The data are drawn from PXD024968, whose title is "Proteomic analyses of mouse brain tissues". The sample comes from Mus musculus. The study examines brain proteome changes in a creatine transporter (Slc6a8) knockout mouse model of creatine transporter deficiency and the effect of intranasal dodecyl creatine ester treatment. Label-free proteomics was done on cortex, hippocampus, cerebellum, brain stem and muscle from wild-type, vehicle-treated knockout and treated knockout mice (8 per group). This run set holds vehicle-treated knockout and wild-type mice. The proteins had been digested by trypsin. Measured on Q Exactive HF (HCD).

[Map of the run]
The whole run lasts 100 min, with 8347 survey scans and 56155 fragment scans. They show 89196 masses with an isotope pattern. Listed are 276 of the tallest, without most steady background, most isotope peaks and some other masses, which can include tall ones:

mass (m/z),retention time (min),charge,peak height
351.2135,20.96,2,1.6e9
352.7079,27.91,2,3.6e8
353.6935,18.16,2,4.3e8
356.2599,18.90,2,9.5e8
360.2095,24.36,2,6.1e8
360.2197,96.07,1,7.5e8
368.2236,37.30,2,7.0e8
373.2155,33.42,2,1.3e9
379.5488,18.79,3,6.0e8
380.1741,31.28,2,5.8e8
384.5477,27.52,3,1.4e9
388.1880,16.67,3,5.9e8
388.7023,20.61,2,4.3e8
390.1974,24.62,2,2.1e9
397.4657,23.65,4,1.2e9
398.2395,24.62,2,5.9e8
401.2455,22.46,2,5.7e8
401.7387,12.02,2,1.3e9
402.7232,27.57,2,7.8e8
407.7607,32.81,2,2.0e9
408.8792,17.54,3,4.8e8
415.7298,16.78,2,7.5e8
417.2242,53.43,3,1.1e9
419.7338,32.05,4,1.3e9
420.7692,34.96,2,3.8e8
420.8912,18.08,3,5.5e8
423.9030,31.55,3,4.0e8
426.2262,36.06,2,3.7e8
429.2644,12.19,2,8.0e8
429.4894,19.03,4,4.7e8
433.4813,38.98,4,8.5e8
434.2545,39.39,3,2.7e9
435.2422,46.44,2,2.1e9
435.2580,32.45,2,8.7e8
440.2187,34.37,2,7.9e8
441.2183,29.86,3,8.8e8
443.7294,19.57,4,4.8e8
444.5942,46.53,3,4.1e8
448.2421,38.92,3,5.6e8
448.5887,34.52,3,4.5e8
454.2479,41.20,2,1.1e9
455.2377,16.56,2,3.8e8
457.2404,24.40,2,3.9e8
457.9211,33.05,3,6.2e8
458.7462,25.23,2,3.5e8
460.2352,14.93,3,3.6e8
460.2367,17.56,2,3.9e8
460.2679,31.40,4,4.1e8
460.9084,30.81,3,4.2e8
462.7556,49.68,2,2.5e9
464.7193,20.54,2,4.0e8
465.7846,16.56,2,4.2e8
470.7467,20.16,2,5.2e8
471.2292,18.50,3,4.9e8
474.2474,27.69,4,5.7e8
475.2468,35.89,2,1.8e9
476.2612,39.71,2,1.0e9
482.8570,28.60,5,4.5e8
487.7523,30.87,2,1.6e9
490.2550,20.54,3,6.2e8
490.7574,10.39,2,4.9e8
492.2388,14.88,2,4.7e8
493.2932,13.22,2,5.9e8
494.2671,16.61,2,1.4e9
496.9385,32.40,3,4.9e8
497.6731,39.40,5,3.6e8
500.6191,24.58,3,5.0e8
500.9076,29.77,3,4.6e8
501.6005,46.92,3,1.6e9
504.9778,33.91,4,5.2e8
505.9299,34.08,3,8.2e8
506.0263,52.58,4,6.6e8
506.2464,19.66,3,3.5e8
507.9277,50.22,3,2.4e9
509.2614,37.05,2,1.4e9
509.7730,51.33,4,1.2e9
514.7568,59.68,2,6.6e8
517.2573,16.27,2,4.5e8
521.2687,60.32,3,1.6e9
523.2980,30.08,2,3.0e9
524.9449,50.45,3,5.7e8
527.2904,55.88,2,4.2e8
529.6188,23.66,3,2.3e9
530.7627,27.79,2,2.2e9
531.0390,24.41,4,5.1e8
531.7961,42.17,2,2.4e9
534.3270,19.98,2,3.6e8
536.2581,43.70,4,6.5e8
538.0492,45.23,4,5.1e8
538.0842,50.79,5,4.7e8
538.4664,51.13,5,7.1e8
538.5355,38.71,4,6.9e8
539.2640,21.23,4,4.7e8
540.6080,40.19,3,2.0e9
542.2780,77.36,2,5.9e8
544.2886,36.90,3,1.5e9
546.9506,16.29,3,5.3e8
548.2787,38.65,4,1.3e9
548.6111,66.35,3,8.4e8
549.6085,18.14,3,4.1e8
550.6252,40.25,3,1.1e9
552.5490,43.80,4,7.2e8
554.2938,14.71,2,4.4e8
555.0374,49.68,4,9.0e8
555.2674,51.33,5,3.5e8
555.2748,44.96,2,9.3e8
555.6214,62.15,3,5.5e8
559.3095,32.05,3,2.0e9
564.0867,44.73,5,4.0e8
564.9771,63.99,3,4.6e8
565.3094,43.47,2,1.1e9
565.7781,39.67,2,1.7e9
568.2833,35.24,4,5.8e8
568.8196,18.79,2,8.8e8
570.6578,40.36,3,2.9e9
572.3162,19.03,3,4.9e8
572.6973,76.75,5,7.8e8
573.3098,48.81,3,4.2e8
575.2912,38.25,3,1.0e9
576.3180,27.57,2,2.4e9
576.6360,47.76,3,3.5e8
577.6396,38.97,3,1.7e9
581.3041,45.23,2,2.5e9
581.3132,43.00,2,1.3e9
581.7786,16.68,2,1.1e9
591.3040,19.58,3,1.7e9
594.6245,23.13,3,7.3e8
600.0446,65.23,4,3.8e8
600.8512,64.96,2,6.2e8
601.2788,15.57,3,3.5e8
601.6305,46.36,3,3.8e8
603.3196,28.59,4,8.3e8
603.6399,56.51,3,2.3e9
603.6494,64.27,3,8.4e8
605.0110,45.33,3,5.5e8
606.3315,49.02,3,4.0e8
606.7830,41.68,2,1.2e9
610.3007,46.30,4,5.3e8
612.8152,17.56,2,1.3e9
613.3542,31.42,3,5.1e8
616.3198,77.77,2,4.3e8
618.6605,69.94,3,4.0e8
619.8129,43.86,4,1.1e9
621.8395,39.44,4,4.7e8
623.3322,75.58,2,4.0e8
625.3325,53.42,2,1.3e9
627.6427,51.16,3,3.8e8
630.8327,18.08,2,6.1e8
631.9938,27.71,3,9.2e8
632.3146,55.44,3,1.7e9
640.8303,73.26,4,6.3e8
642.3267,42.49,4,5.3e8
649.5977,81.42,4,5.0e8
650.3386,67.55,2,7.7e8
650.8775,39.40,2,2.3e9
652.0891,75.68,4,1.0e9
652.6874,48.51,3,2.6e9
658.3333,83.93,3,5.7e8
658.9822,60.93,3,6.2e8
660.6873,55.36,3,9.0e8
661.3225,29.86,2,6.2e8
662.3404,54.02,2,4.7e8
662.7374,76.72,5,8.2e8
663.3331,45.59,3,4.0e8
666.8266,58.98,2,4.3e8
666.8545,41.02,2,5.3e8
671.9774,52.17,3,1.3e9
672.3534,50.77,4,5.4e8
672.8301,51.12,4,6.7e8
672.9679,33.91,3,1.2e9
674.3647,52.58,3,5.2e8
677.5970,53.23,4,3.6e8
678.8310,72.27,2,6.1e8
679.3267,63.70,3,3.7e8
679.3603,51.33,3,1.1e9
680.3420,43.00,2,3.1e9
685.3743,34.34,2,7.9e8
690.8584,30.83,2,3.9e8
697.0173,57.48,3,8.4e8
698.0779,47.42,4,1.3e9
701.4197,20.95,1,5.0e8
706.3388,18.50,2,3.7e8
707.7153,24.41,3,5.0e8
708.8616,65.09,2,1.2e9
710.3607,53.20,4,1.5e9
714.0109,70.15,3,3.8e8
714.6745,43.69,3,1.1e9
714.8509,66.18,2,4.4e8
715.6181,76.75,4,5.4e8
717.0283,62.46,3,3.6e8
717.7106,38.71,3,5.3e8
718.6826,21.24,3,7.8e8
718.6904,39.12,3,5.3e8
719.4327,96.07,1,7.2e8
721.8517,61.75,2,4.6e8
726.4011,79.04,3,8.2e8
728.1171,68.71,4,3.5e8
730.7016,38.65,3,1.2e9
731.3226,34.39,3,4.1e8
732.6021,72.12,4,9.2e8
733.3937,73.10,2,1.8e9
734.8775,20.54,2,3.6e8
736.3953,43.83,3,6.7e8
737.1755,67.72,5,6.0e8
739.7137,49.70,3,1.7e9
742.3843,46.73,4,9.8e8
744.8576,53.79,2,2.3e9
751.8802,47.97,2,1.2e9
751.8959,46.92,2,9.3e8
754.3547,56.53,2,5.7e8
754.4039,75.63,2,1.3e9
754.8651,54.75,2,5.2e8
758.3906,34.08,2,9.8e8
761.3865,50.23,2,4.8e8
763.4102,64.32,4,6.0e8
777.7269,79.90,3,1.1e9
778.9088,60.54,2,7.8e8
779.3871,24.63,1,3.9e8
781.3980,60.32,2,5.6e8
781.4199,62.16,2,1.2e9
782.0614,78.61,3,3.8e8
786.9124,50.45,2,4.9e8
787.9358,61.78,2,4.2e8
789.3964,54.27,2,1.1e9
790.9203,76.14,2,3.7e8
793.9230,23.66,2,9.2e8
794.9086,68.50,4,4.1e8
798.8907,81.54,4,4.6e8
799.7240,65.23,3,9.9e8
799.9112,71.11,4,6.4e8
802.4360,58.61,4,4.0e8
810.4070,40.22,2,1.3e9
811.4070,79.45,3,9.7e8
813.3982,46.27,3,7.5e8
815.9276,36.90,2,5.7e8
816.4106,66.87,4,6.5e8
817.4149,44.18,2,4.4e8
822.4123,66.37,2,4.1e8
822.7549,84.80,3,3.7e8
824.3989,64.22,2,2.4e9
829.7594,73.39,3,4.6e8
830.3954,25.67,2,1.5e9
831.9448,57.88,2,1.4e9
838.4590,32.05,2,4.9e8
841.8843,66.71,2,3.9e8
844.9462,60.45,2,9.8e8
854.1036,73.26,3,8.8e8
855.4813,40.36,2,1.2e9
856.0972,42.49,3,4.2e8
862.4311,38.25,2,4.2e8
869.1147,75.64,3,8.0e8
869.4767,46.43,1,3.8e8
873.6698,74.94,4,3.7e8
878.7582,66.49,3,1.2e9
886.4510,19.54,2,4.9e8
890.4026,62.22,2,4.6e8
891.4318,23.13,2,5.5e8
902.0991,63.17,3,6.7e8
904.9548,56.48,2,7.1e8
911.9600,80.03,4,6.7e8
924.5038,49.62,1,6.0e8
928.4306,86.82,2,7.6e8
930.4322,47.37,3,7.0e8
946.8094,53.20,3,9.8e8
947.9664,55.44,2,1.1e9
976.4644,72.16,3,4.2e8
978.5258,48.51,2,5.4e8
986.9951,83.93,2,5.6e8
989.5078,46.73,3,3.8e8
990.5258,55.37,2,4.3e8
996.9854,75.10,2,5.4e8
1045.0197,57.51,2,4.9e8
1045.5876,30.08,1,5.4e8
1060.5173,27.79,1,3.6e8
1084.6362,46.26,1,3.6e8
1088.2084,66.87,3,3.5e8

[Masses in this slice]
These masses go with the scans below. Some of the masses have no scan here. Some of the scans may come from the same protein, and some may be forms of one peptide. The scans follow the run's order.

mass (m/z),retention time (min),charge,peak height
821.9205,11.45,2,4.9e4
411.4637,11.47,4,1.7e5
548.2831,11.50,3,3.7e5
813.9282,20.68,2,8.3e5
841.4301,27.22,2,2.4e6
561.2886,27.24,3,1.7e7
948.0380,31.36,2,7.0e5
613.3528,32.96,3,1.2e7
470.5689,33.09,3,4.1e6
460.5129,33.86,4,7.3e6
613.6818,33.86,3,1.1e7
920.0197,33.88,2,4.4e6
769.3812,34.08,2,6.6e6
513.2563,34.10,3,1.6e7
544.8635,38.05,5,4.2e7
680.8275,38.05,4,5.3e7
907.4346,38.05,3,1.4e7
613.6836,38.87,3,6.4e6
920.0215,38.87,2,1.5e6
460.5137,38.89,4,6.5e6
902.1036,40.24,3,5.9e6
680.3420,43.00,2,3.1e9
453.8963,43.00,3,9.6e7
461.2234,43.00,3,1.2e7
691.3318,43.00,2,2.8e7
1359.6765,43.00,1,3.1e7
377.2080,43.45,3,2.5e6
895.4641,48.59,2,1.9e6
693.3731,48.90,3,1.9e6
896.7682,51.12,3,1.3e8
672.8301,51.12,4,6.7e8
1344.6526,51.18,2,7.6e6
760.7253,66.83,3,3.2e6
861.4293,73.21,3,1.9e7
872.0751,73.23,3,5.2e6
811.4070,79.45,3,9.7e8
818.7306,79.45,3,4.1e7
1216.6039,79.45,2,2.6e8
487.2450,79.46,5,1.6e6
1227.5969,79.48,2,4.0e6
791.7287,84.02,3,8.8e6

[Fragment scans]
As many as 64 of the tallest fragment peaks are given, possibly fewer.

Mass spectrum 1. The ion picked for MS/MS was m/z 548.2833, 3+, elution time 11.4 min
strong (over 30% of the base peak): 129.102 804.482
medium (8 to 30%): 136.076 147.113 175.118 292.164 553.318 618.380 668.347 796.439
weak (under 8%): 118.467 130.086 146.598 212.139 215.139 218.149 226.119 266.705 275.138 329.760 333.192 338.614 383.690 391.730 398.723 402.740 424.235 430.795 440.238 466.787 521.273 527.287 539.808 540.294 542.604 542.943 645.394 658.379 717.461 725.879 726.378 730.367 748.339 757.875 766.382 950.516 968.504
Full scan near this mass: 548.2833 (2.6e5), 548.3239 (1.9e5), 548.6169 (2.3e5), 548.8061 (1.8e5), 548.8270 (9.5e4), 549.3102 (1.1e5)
Ions assigned: 175.118 -> y1 | 440.238 -> y3 | 553.318 -> y4 | 668.347 -> y5 | 796.439 -> y6 | 398.723 -> y6 2+ | 757.875 -> y12 2+ | 748.339 -> b6 | 226.119 -> b2-NH3 | 542.604 -> prec-NH3 3+ | 542.943 -> prec-NH3 3+ iso1
Candidate: KNM[Oxidation]EQTVKDLQHR
How sure: 0.99
Could also be: none in contention

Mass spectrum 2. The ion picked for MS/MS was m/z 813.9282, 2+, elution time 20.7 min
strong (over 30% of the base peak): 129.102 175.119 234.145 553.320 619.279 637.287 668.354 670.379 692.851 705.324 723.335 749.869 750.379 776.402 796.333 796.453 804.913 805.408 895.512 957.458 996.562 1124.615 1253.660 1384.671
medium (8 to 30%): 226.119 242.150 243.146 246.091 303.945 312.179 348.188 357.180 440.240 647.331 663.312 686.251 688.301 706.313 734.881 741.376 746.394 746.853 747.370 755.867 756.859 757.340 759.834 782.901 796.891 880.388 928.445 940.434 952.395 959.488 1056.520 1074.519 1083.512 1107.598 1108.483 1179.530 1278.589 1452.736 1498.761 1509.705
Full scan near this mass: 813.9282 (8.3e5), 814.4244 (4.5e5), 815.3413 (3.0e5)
Compared with scan 1, the neutral mass is about 15.99 Da lighter. Shared peaks include scan 1's y1, y3, y4, y5 and y6. Shifted by that mass, divided by the ion's charge: that scan's y12 2+ to 749.869.
Ions assigned: 175.119 -> y1 | 312.179 -> y2 | 440.240 -> y3 | 553.320 -> y4 | 668.354 -> y5 | 796.453 -> y6 | 895.512 -> y7 | 996.562 -> y8 | 1124.615 -> y9 | 1253.660 -> y10 | 692.851 -> y11 2+ | 1498.761 -> y12 | 749.869 -> y12 2+ | 243.146 -> b2 | 959.488 -> b8 | 1074.519 -> b9 | 1452.736 -> b12 | 1107.598 -> y9-NH3 | 741.376 -> y12-NH3 2+ | 226.119 -> b2-NH3 | 1056.520 -> b9-H2O | 804.913 -> prec-H2O 2+ | 805.408 -> prec-NH3 2+ | 242.150 -> internal LQ | 246.091 -> internal NM | 357.180 -> internal DLQ
Candidate: KNMEQTVKDLQHR
How sure: 0.90
Could also be: none in contention

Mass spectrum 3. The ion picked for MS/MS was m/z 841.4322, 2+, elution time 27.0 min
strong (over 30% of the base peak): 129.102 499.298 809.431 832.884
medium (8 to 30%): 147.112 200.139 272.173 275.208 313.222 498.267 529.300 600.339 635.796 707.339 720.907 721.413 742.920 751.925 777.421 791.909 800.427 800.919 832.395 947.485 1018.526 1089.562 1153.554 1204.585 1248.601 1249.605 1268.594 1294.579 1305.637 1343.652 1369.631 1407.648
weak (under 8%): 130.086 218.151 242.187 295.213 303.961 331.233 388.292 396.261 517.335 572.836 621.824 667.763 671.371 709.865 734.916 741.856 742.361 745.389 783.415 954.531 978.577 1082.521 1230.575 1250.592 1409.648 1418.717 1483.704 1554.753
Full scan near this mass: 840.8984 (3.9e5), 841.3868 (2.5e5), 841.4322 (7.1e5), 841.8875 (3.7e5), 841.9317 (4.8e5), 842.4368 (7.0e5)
Ions assigned: 147.112 -> y1 | 275.208 -> y2 | 388.292 -> y3 | 517.335 -> y4 | 1082.521 -> y9 | 1153.554 -> y10 | 1268.594 -> y11 | 1369.631 -> y12 | 741.856 -> y13 2+ | 200.139 -> b2 | 313.222 -> b3 | 529.300 -> b5 | 600.339 -> b6 | 671.371 -> b7 | 1294.579 -> b12 | 1407.648 -> b13 | 129.102 -> y1-H2O | 130.086 -> y1-NH3 | 947.485 -> y8-CH4SO | 1018.526 -> y9-CH4SO | 1089.562 -> y10-CH4SO | 1204.585 -> y11-CH4SO | 1305.637 -> y12-CH4SO | 1418.717 -> y13-CH4SO | 709.865 -> y13-CH4SO 2+ | 295.213 -> b3-H2O | 396.261 -> b4-H2O | 1343.652 -> b13-CH4SO | 809.431 -> prec-CH4SO 2+ | 742.361 -> y13 2+ iso1
Candidate: KAITDAAM[Oxidation]M[Oxidation]AEELKK
How sure: 0.99
Could also be: none in contention

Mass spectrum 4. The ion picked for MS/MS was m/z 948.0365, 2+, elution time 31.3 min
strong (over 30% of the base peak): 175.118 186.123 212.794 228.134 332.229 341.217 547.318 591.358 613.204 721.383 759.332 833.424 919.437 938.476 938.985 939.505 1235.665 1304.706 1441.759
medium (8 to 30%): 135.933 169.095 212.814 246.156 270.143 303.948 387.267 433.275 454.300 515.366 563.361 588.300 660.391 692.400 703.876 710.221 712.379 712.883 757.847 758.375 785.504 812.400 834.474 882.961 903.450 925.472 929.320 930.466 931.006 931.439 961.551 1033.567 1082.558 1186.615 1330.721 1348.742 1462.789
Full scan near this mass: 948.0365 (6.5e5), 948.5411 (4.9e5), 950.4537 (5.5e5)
Ions assigned: 332.229 -> y2 | 433.275 -> y3 | 547.318 -> y4 | 660.391 -> y5 | 961.551 -> y8 | 1304.706 -> y11 | 1441.759 -> y12 | 721.383 -> y12 2+ | 834.474 -> y14 2+ | 228.134 -> b2 | 341.217 -> b3 | 454.300 -> b4 | 591.358 -> b5 | 692.400 -> b6 | 1235.665 -> b11 | 1348.742 -> b12 | 1462.789 -> b13 | 1186.615 -> y10-NH3 | 712.379 -> y12-H2O 2+ | 712.883 -> y12-NH3 2+ | 1330.721 -> b12-H2O | 563.361 -> a5 | 939.505 -> prec-NH3 2+
Candidate: VQLLHTQNTSLINTK[Carbamidomethyl]K
How sure: 0.45
Could also be: VQLLHTQNTSLINTKK[Carbamidomethyl] - 0.30
The doubt is over which residue is modified.

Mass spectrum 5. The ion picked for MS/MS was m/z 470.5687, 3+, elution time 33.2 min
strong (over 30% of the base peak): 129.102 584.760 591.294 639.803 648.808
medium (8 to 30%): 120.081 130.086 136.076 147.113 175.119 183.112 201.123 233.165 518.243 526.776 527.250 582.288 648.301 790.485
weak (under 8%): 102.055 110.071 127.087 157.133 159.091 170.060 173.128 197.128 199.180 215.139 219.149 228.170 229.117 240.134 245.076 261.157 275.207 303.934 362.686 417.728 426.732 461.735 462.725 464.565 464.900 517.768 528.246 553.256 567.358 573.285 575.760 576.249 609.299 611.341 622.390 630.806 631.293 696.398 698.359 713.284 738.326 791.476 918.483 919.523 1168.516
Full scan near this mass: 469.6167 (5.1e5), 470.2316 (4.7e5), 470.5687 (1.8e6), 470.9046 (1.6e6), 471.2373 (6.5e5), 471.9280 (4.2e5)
Ions assigned: 147.113 -> y1 | 261.157 -> y3 | 526.776 -> y10 2+ | 591.294 -> y11 2+ | 648.808 -> y12 2+ | 229.117 -> b2 | 129.102 -> y1-H2O | 130.086 -> y1-NH3 | 517.768 -> y10-H2O 2+ | 582.288 -> y11-H2O 2+ | 639.803 -> y12-H2O 2+ | 201.123 -> a2 | 464.565 -> prec-H2O 3+ | 464.900 -> prec-NH3 3+ | 245.076 -> internal DE | 102.055 -> E immonium
Candidate: LDEAEQLALKGGK with a calcium ion in place of two protons (+37.947 Da) (unlocalised)
How sure: 0.20
Could also be: LDEAEQIALKGGK with a calcium ion in place of two protons (+37.947 Da) (unlocalised) - 0.20
Mass alone cannot separate the I and L versions.

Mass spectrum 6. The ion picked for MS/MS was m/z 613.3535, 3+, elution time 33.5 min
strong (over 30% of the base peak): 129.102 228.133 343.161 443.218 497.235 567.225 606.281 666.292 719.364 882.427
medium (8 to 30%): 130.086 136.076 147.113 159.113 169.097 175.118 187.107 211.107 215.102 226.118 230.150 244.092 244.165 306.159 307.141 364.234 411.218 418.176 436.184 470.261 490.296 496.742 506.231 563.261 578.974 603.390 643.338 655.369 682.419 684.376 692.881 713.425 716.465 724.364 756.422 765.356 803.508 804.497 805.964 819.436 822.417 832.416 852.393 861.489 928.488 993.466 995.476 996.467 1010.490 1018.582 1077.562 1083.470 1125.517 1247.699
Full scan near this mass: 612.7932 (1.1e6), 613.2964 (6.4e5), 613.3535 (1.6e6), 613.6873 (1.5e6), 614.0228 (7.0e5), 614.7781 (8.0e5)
Ions assigned: 147.113 -> y1 | 490.296 -> y4 | 603.390 -> y5 | 716.465 -> y6 | 803.508 -> y7 | 1018.582 -> y9 | 1247.699 -> y11 | 692.881 -> y12 2+ | 805.964 -> y14 2+ | 228.133 -> b2 | 129.102 -> y1-H2O | 130.086 -> y1-NH3 | 684.376 -> y12-NH3 2+ | 861.489 -> y15-NH3 2+ | 211.107 -> b2-NH3
Candidate: VQLLHTQNTSLINTKK
How sure: 0.99
Could also be: none in contention
Probable second peptide in the scan: LKETNGLSGSSVVMEC[Carbamidomethyl]K/3 at m/z 613.64, with 307.141 -> y2 | 436.184 -> y3 | 567.225 -> y4 | 643.338 -> b6 | 666.292 -> y5 | 756.422 -> b7 | 852.393 -> y7

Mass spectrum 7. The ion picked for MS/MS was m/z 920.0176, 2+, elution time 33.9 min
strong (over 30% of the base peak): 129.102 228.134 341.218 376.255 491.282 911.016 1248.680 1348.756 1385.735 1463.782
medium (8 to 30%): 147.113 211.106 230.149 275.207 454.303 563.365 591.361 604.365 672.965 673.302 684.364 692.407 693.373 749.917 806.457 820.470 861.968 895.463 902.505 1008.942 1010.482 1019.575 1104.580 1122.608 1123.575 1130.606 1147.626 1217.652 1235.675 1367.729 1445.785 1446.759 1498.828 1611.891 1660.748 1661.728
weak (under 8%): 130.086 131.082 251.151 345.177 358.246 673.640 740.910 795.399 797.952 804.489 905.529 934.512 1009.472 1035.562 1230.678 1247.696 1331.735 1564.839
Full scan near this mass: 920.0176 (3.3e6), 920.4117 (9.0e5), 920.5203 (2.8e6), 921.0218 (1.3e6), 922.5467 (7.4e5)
Relative to scan 6, the neutral mass is about 0.98 Da heavier. Shared peaks include scan 6's b2 and y1. Moved by the same mass: that scan's y4 to 491.282, y5 to 604.365, y7 to 804.489, y9 to 1019.575, y11 to 1248.680.
Ions assigned: 147.113 -> y1 | 275.207 -> y2 | 376.255 -> y3 | 491.282 -> y4 | 604.365 -> y5 | 804.489 -> y7 | 905.529 -> y8 | 1019.575 -> y9 | 1147.626 -> y10 | 1248.680 -> y11 | 1385.735 -> y12 | 693.373 -> y12 2+ | 1498.828 -> y13 | 749.917 -> y13 2+ | 1611.891 -> y14 | 806.457 -> y14 2+ | 228.134 -> b2 | 341.218 -> b3 | 454.303 -> b4 | 591.361 -> b5 | 692.407 -> b6 | 820.470 -> b7 | 934.512 -> b8 | 1035.562 -> b9 | 1235.675 -> b11 | 1348.756 -> b12 | 1463.782 -> b13 | 1564.839 -> b14 | 129.102 -> y1-H2O | 130.086 -> y1-NH3 | 358.246 -> y3-H2O | 1130.606 -> y10-NH3 | 1230.678 -> y11-H2O | 1367.729 -> y12-H2O | 684.364 -> y12-H2O 2+ | 740.910 -> y13-H2O 2+ | 861.968 -> y15-NH3 2+ | 211.106 -> b2-NH3 | 1104.580 -> b10-H2O | 1217.652 -> b11-H2O | 1331.735 -> b12-NH3 | 1445.785 -> b13-H2O | 1446.759 -> b13-NH3 | 563.365 -> a5 | 911.016 -> prec-H2O 2+ | 230.149 -> internal TK | 251.151 -> internal LH | 345.177 -> internal N[Deamidated]TK
Candidate: VQLLHTQNTSLIN[Deamidated]TKK
How sure: 0.99
Could also be: none in contention

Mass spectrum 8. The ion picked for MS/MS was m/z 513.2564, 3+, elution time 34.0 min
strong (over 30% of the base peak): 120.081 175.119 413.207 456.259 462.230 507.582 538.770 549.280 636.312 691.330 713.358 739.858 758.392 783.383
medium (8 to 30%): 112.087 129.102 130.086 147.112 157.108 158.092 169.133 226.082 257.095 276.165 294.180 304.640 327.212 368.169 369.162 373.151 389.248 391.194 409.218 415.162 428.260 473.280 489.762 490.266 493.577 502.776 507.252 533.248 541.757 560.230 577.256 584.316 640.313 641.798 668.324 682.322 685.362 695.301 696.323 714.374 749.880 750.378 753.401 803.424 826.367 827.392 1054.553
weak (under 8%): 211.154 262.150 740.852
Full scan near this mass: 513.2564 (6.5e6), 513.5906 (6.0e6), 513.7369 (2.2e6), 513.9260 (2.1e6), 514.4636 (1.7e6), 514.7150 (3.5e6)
Ions assigned: 175.119 -> y1 | 391.194 -> y3 | 462.230 -> y4 | 577.256 -> y5 | 803.424 -> y7 | 541.757 -> y9 2+ | 641.798 -> y11 2+ | 691.330 -> y12 2+ | 327.212 -> b3 | 456.259 -> b4 | 584.316 -> b5 | 368.169 -> b6 2+ | 538.770 -> b9 2+ | 682.322 -> b12 2+ | 157.108 -> y1-H2O | 158.092 -> y1-NH3 | 560.230 -> y5-NH3 | 533.248 -> y9-NH3 2+ | 120.081 -> b2-NH3 2+ | 428.260 -> a4 | 507.252 -> prec-H2O 3+ | 507.582 -> prec-NH3 3+ | 112.087 -> R-NH3 immonium
Candidate: RVAEQELLDASER with a sodium ion in place of a proton (+21.982 Da); the site is not settled
How sure: 0.90
Could also be: none in contention

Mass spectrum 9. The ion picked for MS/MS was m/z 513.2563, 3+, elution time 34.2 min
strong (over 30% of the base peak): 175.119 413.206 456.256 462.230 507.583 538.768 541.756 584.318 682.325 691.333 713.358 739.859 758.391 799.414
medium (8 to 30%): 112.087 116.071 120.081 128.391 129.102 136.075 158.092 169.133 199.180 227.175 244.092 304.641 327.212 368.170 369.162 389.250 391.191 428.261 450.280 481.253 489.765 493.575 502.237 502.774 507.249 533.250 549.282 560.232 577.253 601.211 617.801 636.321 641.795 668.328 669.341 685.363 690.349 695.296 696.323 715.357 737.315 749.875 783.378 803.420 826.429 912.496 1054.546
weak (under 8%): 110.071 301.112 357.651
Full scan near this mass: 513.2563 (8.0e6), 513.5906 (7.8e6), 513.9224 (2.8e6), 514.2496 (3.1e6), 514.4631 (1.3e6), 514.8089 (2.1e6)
Ions assigned: no ion series assigned
Candidate: not identified

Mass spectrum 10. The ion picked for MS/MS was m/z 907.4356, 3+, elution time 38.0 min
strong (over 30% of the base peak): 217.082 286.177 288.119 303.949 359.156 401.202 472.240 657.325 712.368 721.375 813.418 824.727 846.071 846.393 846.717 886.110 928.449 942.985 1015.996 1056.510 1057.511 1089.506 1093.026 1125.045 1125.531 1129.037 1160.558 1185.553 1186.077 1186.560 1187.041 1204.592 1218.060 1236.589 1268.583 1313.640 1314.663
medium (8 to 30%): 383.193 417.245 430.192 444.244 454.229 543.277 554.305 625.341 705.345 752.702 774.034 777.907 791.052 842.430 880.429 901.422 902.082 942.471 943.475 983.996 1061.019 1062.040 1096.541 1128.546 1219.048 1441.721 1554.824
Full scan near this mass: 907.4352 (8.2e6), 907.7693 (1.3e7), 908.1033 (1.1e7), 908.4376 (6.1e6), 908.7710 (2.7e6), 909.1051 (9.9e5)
Ions assigned: 417.245 -> y3 | 554.305 -> y4 | 625.341 -> y5 | 712.368 -> y6 | 813.418 -> y7 | 928.449 -> y8 | 1056.510 -> y9 | 1185.553 -> y10 | 1313.640 -> y11 | 657.325 -> y11 2+ | 1441.721 -> y12 | 721.375 -> y12 2+ | 1554.824 -> y13 | 777.907 -> y13 2+ | 842.430 -> y14 2+ | 942.471 -> y16 2+ | 1015.996 -> y17 2+ | 1089.506 -> y18 2+ | 1125.045 -> y19 2+ | 1160.558 -> y20 2+ | 1218.060 -> y21 2+ | 1268.583 -> y22 2+ | 286.177 -> b3 | 401.202 -> b4 | 472.240 -> b5 | 543.277 -> b6 | 983.996 -> y17-CH4SO 2+ | 1057.511 -> y18-CH4SO 2+ | 1093.026 -> y19-CH4SO 2+ | 1128.546 -> y20-CH4SO 2+ | 1236.589 -> y22-CH4SO 2+ | 383.193 -> b4-H2O | 454.229 -> b5-H2O | 444.244 -> a5 | 901.422 -> prec-H2O 3+ | 217.082 -> internal TD | 288.119 -> internal TDA | 359.156 -> internal TDAA | 1186.560 -> y10 iso1
Candidate: AITDAAM[Oxidation]M[Oxidation]AEELKKEQDTSAHLER
How sure: 0.99
Could also be: none in contention

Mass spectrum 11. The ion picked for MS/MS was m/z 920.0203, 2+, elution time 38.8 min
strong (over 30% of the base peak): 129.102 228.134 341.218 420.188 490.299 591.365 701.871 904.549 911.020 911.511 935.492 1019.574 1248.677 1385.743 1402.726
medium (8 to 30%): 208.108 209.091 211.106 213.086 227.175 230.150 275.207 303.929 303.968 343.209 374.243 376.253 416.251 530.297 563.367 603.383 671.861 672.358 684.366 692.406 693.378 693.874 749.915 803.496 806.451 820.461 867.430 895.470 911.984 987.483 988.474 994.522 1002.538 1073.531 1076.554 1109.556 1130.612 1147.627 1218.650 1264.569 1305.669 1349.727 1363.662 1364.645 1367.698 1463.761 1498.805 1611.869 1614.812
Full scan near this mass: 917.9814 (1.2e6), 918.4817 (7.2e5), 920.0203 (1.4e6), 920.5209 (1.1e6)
Same precursor as scan 7, but 5 min later. A modification may sit on another residue here, which would move the fragments between the two sites. Shared peaks include scan 7's y9, y10, y11, y12, y12 2+, y13, y13 2+ and y14 2+.
Ions assigned: 275.207 -> y2 | 376.253 -> y3 | 490.299 -> y4 | 603.383 -> y5 | 803.496 -> y7 | 904.549 -> y8 | 1019.574 -> y9 | 1147.627 -> y10 | 1248.677 -> y11 | 1385.743 -> y12 | 693.378 -> y12 2+ | 1498.805 -> y13 | 749.915 -> y13 2+ | 806.451 -> y14 2+ | 228.134 -> b2 | 341.218 -> b3 | 591.365 -> b5 | 692.406 -> b6 | 820.461 -> b7 | 935.492 -> b8 | 1349.727 -> b12 | 1463.761 -> b13 | 129.102 -> y1-H2O | 1002.538 -> y9-NH3 | 1130.612 -> y10-NH3 | 684.366 -> y12-H2O 2+ | 211.106 -> b2-NH3 | 1218.650 -> b11-H2O | 563.367 -> a5 | 911.020 -> prec-H2O 2+ | 911.511 -> prec-NH3 2+ | 227.175 -> internal LL | 230.150 -> internal TK | 693.874 -> y12 2+ iso1
Candidate: VQLLHTQN[Deamidated]TSLINTKK
How sure: 0.99
Could also be: none in contention

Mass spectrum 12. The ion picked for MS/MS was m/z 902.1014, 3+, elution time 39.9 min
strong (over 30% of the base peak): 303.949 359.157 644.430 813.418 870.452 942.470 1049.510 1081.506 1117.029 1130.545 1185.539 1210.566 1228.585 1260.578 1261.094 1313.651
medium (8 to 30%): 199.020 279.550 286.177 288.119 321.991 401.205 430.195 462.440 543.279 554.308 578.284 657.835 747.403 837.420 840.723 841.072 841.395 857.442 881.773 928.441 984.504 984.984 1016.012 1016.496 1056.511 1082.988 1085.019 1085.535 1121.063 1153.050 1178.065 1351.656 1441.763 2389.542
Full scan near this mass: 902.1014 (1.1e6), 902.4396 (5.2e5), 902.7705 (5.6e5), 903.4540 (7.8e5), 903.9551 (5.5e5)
Against scan 10, the neutral mass is about 16.00 Da lighter. Recurring here: that scan's y4, y7, y8, y9, y10, y11, y16 2+ and y17 2+. Moved by the same mass, divided by the ion's charge: scan 10's y18 2+ to 1081.506, y19 2+ to 1117.029, y22 2+ to 1260.578.
Ions assigned: 554.308 -> y4 | 813.418 -> y7 | 928.441 -> y8 | 1056.511 -> y9 | 1185.539 -> y10 | 1313.651 -> y11 | 1441.763 -> y12 | 942.470 -> y16 2+ | 1016.012 -> y17 2+ | 1081.506 -> y18 2+ | 1117.029 -> y19 2+ | 1260.578 -> y22 2+ | 286.177 -> b3 | 401.205 -> b4 | 543.279 -> b6 | 1228.585 -> y22-CH4SO 2+ | 288.119 -> internal TDA | 359.157 -> internal TDAA
Candidate: AITDAAMM[Oxidation]AEELKKEQDTSAHLER
How sure: 0.90
Could also be: AITDAAM[Oxidation]MAEELKKEQDTSAHLER - 0.05
The doubt is over which residue is modified.

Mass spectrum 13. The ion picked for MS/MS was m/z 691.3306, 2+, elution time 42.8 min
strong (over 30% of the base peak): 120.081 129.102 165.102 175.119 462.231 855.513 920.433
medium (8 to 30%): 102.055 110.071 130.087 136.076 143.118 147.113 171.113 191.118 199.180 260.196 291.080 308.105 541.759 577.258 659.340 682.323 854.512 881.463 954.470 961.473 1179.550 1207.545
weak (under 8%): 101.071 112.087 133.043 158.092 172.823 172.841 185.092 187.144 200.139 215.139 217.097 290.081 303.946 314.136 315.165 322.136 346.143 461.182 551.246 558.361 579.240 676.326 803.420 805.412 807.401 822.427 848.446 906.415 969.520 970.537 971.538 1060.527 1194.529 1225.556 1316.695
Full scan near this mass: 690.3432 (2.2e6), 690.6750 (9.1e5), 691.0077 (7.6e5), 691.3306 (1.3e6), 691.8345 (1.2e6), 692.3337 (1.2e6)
Relative to scan 8, this peptide measures about 156.10 Da lighter. Recurring here: that scan's y1, y4, y5 and y7. Moved by the same mass: that scan's b3 to 171.113 (b2 here).
Ions assigned: 175.119 -> y1 | 462.231 -> y4 | 577.258 -> y5 | 803.420 -> y7 | 1060.527 -> y9 | 171.113 -> b2 | 322.136 -> b3 | 579.240 -> b5 | 805.412 -> b7 | 920.433 -> b8 | 1207.545 -> b11 | 158.092 -> y1-NH3 | 1194.529 -> y10-NH3 | 143.118 -> a2 | 551.246 -> a5 | 1179.550 -> a11 | 682.323 -> prec-H2O 2+ | 101.071 -> Q immonium | 102.055 -> E immonium | 112.087 -> R-NH3 immonium
Candidate: VAEQELLDASER + a sodium ion in place of a proton (+21.982 Da) (site open)
How sure: 0.90
Could also be: none in contention

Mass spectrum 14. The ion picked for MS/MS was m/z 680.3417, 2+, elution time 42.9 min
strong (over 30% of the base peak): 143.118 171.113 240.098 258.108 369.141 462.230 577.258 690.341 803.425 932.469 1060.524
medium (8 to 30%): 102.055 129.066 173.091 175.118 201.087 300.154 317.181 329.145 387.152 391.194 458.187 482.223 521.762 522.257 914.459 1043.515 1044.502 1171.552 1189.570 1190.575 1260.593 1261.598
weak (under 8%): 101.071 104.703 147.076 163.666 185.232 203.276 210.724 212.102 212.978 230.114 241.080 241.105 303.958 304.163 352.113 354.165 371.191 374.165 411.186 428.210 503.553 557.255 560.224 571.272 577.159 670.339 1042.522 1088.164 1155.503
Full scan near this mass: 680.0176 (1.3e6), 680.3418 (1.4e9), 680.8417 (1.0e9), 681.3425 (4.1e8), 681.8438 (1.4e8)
Relative to scan 13, the neutral mass is about 21.98 Da lighter. Shared peaks include that scan's b2, y1, y4, y5, y7 and y9. Shifted by that mass: scan 13's b3 to 300.154, b5 to 557.255.
Ions assigned: 175.118 -> y1 | 304.163 -> y2 | 391.194 -> y3 | 462.230 -> y4 | 577.258 -> y5 | 690.341 -> y6 | 803.425 -> y7 | 932.469 -> y8 | 1060.524 -> y9 | 1189.570 -> y10 | 1260.593 -> y11 | 171.113 -> b2 | 300.154 -> b3 | 428.210 -> b4 | 557.255 -> b5 | 670.339 -> b6 | 374.165 -> y3-NH3 | 560.224 -> y5-NH3 | 914.459 -> y8-H2O | 1042.522 -> y9-H2O | 521.762 -> y9-H2O 2+ | 522.257 -> y9-NH3 2+ | 1171.552 -> y10-H2O | 411.186 -> b4-NH3 | 143.118 -> a2 | 173.091 -> internal AE-CO | 201.087 -> internal AE | 230.114 -> internal EQ-CO | 240.098 -> internal EQ-H2O | 258.108 -> internal EQ | 329.145 -> internal AEQ | 369.141 -> internal EQE-H2O | 371.191 -> internal QEL | 387.152 -> internal EQE | 458.187 -> internal AEQE | 101.071 -> Q immonium | 102.055 -> E immonium | 1190.575 -> y10 iso1 | 1261.598 -> y11 iso1
Candidate: VAEQELLDASER
How sure: 0.99
Could also be: none in contention

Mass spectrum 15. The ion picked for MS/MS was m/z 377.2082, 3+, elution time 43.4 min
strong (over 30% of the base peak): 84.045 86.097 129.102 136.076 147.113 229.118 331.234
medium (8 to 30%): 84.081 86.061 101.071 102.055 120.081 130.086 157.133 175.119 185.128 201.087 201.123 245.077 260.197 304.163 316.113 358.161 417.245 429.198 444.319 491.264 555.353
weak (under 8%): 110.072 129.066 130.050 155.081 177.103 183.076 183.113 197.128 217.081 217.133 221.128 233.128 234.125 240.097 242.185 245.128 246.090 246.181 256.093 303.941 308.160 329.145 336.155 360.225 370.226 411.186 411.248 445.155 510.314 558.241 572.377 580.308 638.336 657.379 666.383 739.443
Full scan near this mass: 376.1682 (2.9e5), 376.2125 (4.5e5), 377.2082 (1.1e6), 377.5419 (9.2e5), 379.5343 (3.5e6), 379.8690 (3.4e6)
Ions assigned: 147.113 -> y1 | 260.197 -> y2 | 331.234 -> y3 | 444.319 -> y4 | 572.377 -> y5 | 229.118 -> b2 | 358.161 -> b3 | 429.198 -> b4 | 558.241 -> b5 | 129.102 -> y1-H2O | 130.086 -> y1-NH3 | 242.185 -> y2-H2O | 555.353 -> y5-NH3 | 411.186 -> b4-H2O | 201.123 -> a2 | 157.133 -> internal LA-CO | 183.076 -> internal EA-H2O | 185.128 -> internal LA | 201.087 -> internal EA | 217.081 -> internal DE-CO | 245.077 -> internal DE | 316.113 -> internal DEA | 329.145 -> internal AEQ | 445.155 -> internal DEAE | 84.045 -> E-H2O immonium | 84.081 -> K-NH3 immonium | 86.097 -> L/I immonium | 101.071 -> Q immonium | 102.055 -> E immonium
Candidate: LDEAEQLALK
How sure: 0.50
Could also be: LDEAEQIALK - 0.50
Mass alone cannot separate the I and L versions.

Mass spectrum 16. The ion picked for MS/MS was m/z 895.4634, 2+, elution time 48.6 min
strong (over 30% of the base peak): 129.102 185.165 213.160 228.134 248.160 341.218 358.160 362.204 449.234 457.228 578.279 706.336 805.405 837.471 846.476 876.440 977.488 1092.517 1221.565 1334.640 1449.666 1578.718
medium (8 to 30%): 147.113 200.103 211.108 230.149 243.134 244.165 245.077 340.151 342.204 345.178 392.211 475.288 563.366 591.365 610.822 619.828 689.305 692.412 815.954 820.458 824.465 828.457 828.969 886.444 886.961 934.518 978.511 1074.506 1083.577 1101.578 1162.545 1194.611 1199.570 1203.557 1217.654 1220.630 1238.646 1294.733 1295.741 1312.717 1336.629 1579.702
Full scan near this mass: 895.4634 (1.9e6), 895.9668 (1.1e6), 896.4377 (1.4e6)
Relative to scan 6, the neutral mass is about 48.13 Da lighter. Recurring here: scan 6's b2 and y1. Shifted by that mass: that scan's y11 to 1199.570 (y10 here).
Ions assigned: 147.113 -> y1 | 248.160 -> y2 | 362.204 -> y3 | 475.288 -> y4 | 1199.570 -> y10 | 1336.629 -> y11 | 228.134 -> b2 | 341.218 -> b3 | 591.365 -> b5 | 692.412 -> b6 | 934.518 -> b8 | 129.102 -> y1-H2O | 230.149 -> y2-H2O | 345.178 -> y3-NH3 | 1101.578 -> y10-H3PO4 | 1238.646 -> y11-H3PO4 | 619.828 -> y11-H3PO4 2+ | 211.108 -> b2-NH3 | 1217.654 -> b11-H3PO4 | 563.366 -> a5 | 846.476 -> prec-H3PO4 2+ | 886.961 -> prec-NH3 2+
Candidate: VQLLHTQNTS[Phospho]LINTK
How sure: 0.70
Could also be: VQLLHTQNT[Phospho]SLINTK - 0.25
The doubt is over which residue is modified.

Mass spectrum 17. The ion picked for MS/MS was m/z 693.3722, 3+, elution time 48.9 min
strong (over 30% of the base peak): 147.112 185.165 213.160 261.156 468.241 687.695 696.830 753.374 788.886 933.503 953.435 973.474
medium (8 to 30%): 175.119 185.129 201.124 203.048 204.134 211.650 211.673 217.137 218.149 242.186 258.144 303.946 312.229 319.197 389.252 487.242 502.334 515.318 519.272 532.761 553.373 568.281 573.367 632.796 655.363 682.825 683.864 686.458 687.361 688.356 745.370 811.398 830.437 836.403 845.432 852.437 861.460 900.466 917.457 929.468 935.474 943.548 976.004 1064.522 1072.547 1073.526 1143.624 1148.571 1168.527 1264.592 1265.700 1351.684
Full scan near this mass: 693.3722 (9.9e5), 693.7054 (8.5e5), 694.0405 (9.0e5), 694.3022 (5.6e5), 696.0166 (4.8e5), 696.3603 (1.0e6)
Ions assigned: 147.112 -> y1 | 204.134 -> y2 | 261.156 -> y3 | 389.252 -> y4 | 502.334 -> y5 | 573.367 -> y6 | 686.458 -> y7 | 943.548 -> y9 | 1143.624 -> y11 | 861.460 -> y15 2+ | 935.474 -> b7 | 468.241 -> b7 2+ | 1064.522 -> b8 | 532.761 -> b8 2+ | 568.281 -> b9 2+ | 1264.592 -> b10 | 632.796 -> b10 2+ | 696.830 -> b11 2+ | 753.374 -> b12 2+ | 788.886 -> b13 2+ | 845.432 -> b14 2+ | 917.457 -> b7-H2O | 900.466 -> b15-H2O 2+ | 929.468 -> b16-NH3 2+ | 201.124 -> a2 | 687.361 -> prec-H2O 3+ | 687.695 -> prec-NH3 3+ | 185.129 -> internal LA | 242.186 -> internal LK
Candidate: DLQH[Carbamidomethyl]RLDEAEQLALKGGK
How sure: 0.35
Could also be: DLQH[Carbamidomethyl]RLDEAEQIALKGGK - 0.35
Mass alone cannot separate the I and L versions.

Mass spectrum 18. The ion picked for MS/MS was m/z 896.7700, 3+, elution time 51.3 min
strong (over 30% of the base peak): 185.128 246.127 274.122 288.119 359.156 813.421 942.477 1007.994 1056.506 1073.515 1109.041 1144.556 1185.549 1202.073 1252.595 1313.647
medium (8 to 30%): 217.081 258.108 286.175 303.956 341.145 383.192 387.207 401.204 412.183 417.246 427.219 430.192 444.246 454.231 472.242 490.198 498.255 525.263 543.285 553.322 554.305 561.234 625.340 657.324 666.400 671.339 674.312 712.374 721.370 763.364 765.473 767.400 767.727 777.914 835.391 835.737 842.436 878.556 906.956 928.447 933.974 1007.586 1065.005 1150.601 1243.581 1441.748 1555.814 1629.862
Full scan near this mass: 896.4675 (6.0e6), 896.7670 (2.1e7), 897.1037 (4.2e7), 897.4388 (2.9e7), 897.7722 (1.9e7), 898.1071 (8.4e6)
Compared with scan 12, this peptide measures about 15.99 Da lighter. Shared peaks include that scan's y4, y7, y8, y9, y10, y11, y12 and y16 2+. Moved by the same mass, divided by the ion's charge: scan 12's y17 2+ to 1007.994, y18 2+ to 1073.515, y19 2+ to 1109.041, y22 2+ to 1252.595.
Ions assigned: 417.246 -> y3 | 554.305 -> y4 | 625.340 -> y5 | 712.374 -> y6 | 813.421 -> y7 | 928.447 -> y8 | 1056.506 -> y9 | 1185.549 -> y10 | 1313.647 -> y11 | 657.324 -> y11 2+ | 1441.748 -> y12 | 721.370 -> y12 2+ | 777.914 -> y13 2+ | 842.436 -> y14 2+ | 906.956 -> y15 2+ | 942.477 -> y16 2+ | 1007.994 -> y17 2+ | 1073.515 -> y18 2+ | 1109.041 -> y19 2+ | 1144.556 -> y20 2+ | 1202.073 -> y21 2+ | 1252.595 -> y22 2+ | 835.391 -> y22 3+ | 185.128 -> b2 | 286.175 -> b3 | 401.204 -> b4 | 472.242 -> b5 | 543.285 -> b6 | 674.312 -> b7 | 933.974 -> y16-NH3 2+ | 1065.005 -> y18-NH3 2+ | 1243.581 -> y22-H2O 2+ | 383.192 -> b4-H2O | 454.231 -> b5-H2O | 525.263 -> b6-H2O | 444.246 -> a5 | 217.081 -> internal TD | 258.108 -> internal EQ | 274.122 -> internal AAM | 288.119 -> internal TDA | 359.156 -> internal TDAA
Candidate: AITDAAMMAEELKKEQDTSAHLER
How sure: 0.99
Could also be: none in contention

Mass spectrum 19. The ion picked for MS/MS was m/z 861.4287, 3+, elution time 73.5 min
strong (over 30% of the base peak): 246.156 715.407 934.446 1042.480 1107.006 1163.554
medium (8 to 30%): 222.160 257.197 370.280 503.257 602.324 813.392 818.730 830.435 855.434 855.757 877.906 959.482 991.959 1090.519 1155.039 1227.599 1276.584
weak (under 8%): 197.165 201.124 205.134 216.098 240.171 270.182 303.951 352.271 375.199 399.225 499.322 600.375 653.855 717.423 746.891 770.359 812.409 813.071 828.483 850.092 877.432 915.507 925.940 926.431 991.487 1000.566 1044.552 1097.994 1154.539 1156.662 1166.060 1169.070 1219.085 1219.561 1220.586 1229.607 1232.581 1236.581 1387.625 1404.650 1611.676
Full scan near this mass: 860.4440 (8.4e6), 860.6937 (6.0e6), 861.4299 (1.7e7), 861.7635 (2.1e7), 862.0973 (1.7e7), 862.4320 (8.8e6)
Ions assigned: no ion series assigned
Candidate: none found

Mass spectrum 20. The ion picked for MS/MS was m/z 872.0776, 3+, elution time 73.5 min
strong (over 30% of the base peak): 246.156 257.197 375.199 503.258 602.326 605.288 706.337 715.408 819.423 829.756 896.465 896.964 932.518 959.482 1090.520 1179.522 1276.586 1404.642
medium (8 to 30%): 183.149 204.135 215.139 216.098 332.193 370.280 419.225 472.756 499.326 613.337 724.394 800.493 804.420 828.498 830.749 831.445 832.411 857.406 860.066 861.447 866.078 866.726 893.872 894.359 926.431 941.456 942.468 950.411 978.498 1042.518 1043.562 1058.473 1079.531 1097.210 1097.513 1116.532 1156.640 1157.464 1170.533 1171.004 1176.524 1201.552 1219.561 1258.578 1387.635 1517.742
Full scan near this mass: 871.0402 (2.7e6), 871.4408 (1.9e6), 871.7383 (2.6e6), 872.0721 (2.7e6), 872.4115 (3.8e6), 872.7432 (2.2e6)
Ions assigned: 246.156 -> y2 | 375.199 -> y3 | 503.258 -> y4 | 602.326 -> y5 | 959.482 -> y8 | 893.872 -> y15 2+ | 1058.473 -> y18 2+ | 1179.522 -> y20 2+ | 257.197 -> b2 | 370.280 -> b3 | 499.326 -> b4 | 715.408 -> b6 | 828.498 -> b7 | 1043.562 -> b9 | 1156.640 -> b10 | 950.411 -> b16 2+ | 941.456 -> y8-H2O | 942.468 -> y8-NH3 | 1042.518 -> y9-CH4SO | 1170.533 -> y20-H2O 2+ | 1171.004 -> y20-NH3 2+ | 1176.524 -> b20-NH3 2+ | 800.493 -> a7 | 866.078 -> prec-H2O 3+ | 216.098 -> internal SQ
Candidate: KKLETDISQIQGEM[Oxidation]EDIVQEAR with a calcium ion in place of two protons (+37.947 Da) (unlocalised)
How sure: 0.90
Could also be: none in contention

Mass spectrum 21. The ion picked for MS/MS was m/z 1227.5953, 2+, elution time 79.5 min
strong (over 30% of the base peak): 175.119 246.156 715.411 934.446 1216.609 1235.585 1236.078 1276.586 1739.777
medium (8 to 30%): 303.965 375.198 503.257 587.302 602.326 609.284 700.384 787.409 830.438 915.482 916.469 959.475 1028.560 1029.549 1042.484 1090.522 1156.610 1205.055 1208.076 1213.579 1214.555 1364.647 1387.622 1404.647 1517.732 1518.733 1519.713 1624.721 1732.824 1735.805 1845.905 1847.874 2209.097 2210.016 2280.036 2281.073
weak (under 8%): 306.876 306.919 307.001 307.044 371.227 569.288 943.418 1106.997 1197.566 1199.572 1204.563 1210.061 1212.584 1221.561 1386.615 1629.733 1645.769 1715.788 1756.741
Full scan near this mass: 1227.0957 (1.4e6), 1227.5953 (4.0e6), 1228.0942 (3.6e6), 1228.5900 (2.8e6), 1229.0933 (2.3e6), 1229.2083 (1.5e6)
Compared with scan 20, the neutral mass is about 160.03 Da lighter. Shared peaks include that scan's y2, y3, y4, y5 and y8.
Ions assigned: 175.119 -> y1 | 246.156 -> y2 | 375.198 -> y3 | 503.257 -> y4 | 602.326 -> y5 | 715.411 -> y6 | 830.438 -> y7 | 959.475 -> y8 | 1090.522 -> y9 | 1276.586 -> y11 | 1404.647 -> y12 | 1517.732 -> y13 | 1645.769 -> y14 | 1732.824 -> y15 | 1845.905 -> y16 | 1042.484 -> y18 2+ | 1106.997 -> y19 2+ | 371.227 -> b3 | 609.284 -> b5 | 1364.647 -> b12 | 1624.721 -> b14 | 1739.777 -> b15 | 2280.036 -> b20 | 1386.615 -> y12-H2O | 1387.622 -> y12-NH3 | 1715.788 -> y15-NH3 | 1518.733 -> y13 iso1
Candidate: KLETDISQIQGEMEDIVQEAR and a sodium ion in place of a proton (+21.982 Da), position not fixed by the fragments
How sure: 0.90
Could also be: none in contention

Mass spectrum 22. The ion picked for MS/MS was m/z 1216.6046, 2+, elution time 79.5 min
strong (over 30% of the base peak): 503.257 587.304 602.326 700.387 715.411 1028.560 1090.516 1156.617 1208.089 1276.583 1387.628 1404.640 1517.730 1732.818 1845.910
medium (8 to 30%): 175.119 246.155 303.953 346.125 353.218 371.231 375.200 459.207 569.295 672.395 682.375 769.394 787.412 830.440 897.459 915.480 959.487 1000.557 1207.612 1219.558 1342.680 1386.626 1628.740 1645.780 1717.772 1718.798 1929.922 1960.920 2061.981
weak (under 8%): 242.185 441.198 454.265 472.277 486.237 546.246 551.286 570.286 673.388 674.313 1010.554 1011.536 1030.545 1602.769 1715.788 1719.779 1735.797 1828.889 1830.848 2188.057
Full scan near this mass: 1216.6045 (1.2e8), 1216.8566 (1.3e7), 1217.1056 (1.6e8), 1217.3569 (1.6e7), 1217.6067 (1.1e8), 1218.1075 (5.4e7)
Compared with scan 21, this peptide measures about 21.98 Da lighter. The peaks in common include that scan's y8, y9, y11, y12, y13, y14, y15 and y16. Shifted by that mass: scan 21's b5 to 587.304, b12 to 1342.680, b14 to 1602.769, b15 to 1717.772.
Ions assigned: 175.119 -> y1 | 246.155 -> y2 | 375.200 -> y3 | 503.257 -> y4 | 602.326 -> y5 | 715.411 -> y6 | 830.440 -> y7 | 959.487 -> y8 | 1090.516 -> y9 | 1219.558 -> y10 | 1276.583 -> y11 | 1404.640 -> y12 | 1517.730 -> y13 | 1645.780 -> y14 | 1732.818 -> y15 | 1845.910 -> y16 | 1960.920 -> y17 | 2061.981 -> y18 | 242.185 -> b2 | 371.231 -> b3 | 472.277 -> b4 | 587.304 -> b5 | 700.387 -> b6 | 787.412 -> b7 | 915.480 -> b8 | 1028.560 -> b9 | 1156.617 -> b10 | 1342.680 -> b12 | 1602.769 -> b14 | 1717.772 -> b15 | 1830.848 -> b16 | 1929.922 -> b17 | 486.237 -> y4-NH3 | 1386.626 -> y12-H2O | 1387.628 -> y12-NH3 | 1628.740 -> y14-NH3 | 1715.788 -> y15-NH3 | 1828.889 -> y16-NH3 | 353.218 -> b3-H2O | 454.265 -> b4-H2O | 569.295 -> b5-H2O | 570.286 -> b5-NH3 | 682.375 -> b6-H2O | 897.459 -> b8-H2O | 1010.554 -> b9-H2O | 1011.536 -> b9-NH3 | 672.395 -> a6 | 1207.612 -> prec-H2O 2+ | 1208.089 -> prec-NH3 2+ | 346.125 -> internal ETD | 459.207 -> internal LETD
Candidate: KLETDISQIQGEMEDIVQEAR
How sure: 0.99
Could also be: none in contention

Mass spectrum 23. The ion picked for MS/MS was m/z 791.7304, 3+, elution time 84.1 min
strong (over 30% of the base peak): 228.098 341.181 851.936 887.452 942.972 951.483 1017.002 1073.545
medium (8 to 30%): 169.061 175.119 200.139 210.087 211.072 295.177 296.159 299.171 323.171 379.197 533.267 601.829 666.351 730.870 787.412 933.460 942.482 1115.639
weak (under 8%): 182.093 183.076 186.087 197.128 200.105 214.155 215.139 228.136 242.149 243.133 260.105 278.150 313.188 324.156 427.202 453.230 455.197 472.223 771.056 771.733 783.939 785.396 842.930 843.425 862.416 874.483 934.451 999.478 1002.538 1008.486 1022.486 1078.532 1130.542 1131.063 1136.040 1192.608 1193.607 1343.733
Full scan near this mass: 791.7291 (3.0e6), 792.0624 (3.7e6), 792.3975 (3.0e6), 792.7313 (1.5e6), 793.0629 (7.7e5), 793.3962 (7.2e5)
Ions assigned: 175.119 -> y1 | 533.267 -> y4 | 933.460 -> y8 | 601.829 -> y10 2+ | 666.351 -> y11 2+ | 730.870 -> y12 2+ | 787.412 -> y13 2+ | 851.936 -> y14 2+ | 887.452 -> y15 2+ | 951.483 -> y16 2+ | 1017.002 -> y17 2+ | 1073.545 -> y18 2+ | 228.098 -> b2 | 341.181 -> b3 | 472.223 -> b4 | 379.197 -> y6-H2O 2+ | 842.930 -> y14-H2O 2+ | 843.425 -> y14-NH3 2+ | 942.482 -> y16-H2O 2+ | 942.972 -> y16-NH3 2+ | 1008.486 -> y17-NH3 2+ | 210.087 -> b2-H2O | 211.072 -> b2-NH3 | 323.171 -> b3-H2O | 324.156 -> b3-NH3 | 455.197 -> b4-NH3 | 200.105 -> a2 | 313.188 -> a3 | 200.139 -> internal NL-CO | 215.139 -> internal EI-CO | 228.136 -> internal NL | 243.133 -> internal EI | 260.105 -> internal MQ
Candidate: [Acetyl]-ANLMQAEIEELRASLEQTER
How sure: 0.40
Could also be: none in contention

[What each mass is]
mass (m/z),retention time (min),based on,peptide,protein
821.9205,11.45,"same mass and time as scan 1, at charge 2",KNM[Oxidation]EQTVKDLQHR,Myh4 (or a close relative)
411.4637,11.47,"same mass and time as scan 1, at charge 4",KNM[Oxidation]EQTVKDLQHR,Myh4 (or a close relative)
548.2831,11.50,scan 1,KNM[Oxidation]EQTVKDLQHR,Myh4 (or a close relative)
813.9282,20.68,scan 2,KNMEQTVKDLQHR,Myh4 (or a close relative)
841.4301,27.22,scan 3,KAITDAAM[Oxidation]M[Oxidation]AEELKK,Myh4 (or a close relative)
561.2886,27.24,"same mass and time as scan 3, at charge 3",KAITDAAM[Oxidation]M[Oxidation]AEELKK,Myh4 (or a close relative)
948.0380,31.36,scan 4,VQLLHTQNTSLINTK[Carbamidomethyl]K (only a guess),"Myh4 (or a close relative), if the peptide is right"
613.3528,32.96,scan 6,VQLLHTQNTSLINTKK,Myh4 (or a close relative)
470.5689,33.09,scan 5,LDEAEQLALKGGK with a calcium ion in place of two protons (+37.947 Da); the site is not settled (only a guess),"Myh4 (or a close relative), if the peptide is right"
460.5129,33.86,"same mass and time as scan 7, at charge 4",VQLLHTQNTSLIN[Deamidated]TKK,Myh4 (or a close relative)
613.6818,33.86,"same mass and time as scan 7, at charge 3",VQLLHTQNTSLIN[Deamidated]TKK,Myh4 (or a close relative)
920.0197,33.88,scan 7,VQLLHTQNTSLIN[Deamidated]TKK,Myh4 (or a close relative)
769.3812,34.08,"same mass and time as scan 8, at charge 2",RVAEQELLDASER with a sodium ion in place of a proton (+21.982 Da) (unlocalised),Myh4
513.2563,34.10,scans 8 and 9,"RVAEQELLDASER, carrying a sodium ion in place of a proton (+21.982 Da) at an undetermined site",Myh4
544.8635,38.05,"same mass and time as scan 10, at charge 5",AITDAAM[Oxidation]M[Oxidation]AEELKKEQDTSAHLER,Myh4 (or a close relative)
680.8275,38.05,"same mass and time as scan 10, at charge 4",AITDAAM[Oxidation]M[Oxidation]AEELKKEQDTSAHLER,Myh4 (or a close relative)
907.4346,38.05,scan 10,AITDAAM[Oxidation]M[Oxidation]AEELKKEQDTSAHLER,Myh4 (or a close relative)
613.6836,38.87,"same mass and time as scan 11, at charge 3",VQLLHTQN[Deamidated]TSLINTKK,Myh4 (or a close relative)
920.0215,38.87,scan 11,VQLLHTQN[Deamidated]TSLINTKK,Myh4 (or a close relative)
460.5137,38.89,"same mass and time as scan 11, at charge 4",VQLLHTQN[Deamidated]TSLINTKK,Myh4 (or a close relative)
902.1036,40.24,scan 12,AITDAAMM[Oxidation]AEELKKEQDTSAHLER (site uncertain),Myh4 (or a close relative)
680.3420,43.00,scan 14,VAEQELLDASER,Myh4
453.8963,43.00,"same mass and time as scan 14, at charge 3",VAEQELLDASER,Myh4
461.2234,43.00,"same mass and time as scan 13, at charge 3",VAEQELLDASER with a sodium ion in place of a proton (+21.982 Da); the site is not settled,Myh4
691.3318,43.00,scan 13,"VAEQELLDASER and a sodium ion in place of a proton (+21.982 Da), position not fixed by the fragments",Myh4
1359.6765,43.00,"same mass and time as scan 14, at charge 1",VAEQELLDASER,Myh4
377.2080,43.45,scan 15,LDEAEQLALK (I or L uncertain),Myh4 (or a close relative)
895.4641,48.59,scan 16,VQLLHTQNTS[Phospho]LINTK (site uncertain),Myh4 (or a close relative)
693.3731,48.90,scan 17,DLQH[Carbamidomethyl]RLDEAEQLALKGGK (only a guess),"Myh4 (or a close relative), if the peptide is right"
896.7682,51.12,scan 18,AITDAAMMAEELKKEQDTSAHLER,Myh4 (or a close relative)
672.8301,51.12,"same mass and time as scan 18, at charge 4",AITDAAMMAEELKKEQDTSAHLER,Myh4 (or a close relative)
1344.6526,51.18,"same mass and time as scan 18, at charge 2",AITDAAMMAEELKKEQDTSAHLER,Myh4 (or a close relative)
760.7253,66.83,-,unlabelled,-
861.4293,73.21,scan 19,unlabelled,-
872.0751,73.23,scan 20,KKLETDISQIQGEM[Oxidation]EDIVQEAR with a calcium ion in place of two protons (+37.947 Da) (unlocalised),Myh4 (or a close relative)
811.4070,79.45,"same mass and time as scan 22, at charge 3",KLETDISQIQGEMEDIVQEAR,Myh4 (or a close relative)
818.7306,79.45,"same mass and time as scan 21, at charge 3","KLETDISQIQGEMEDIVQEAR plus a sodium ion in place of a proton (+21.982 Da), site not determined",Myh4 (or a close relative)
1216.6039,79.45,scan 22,KLETDISQIQGEMEDIVQEAR,Myh4 (or a close relative)
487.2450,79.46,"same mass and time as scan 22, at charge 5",KLETDISQIQGEMEDIVQEAR,Myh4 (or a close relative)
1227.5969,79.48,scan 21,KLETDISQIQGEMEDIVQEAR with a sodium ion in place of a proton (+21.982 Da); the site is not settled,Myh4 (or a close relative)
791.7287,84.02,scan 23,[Acetyl]-ANLMQAEIEELRASLEQTER (only a guess),"Myh4, if the peptide is right"

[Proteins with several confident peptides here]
- Scans 1, 2, 3, 6, 7, 8, 10, 11, 12, 13, 14, 15, 16, 18, 20, 21 and 22: 10 peptides of Myosin-4 (Myh4, Q5SX39). These scans cover residues 1704-1753, 1761-1785 and 1788-1810 of its 1939 residues. 8 of the peptides could also come from a close relative. Scans 4, 5, 17 and 23 may belong here too.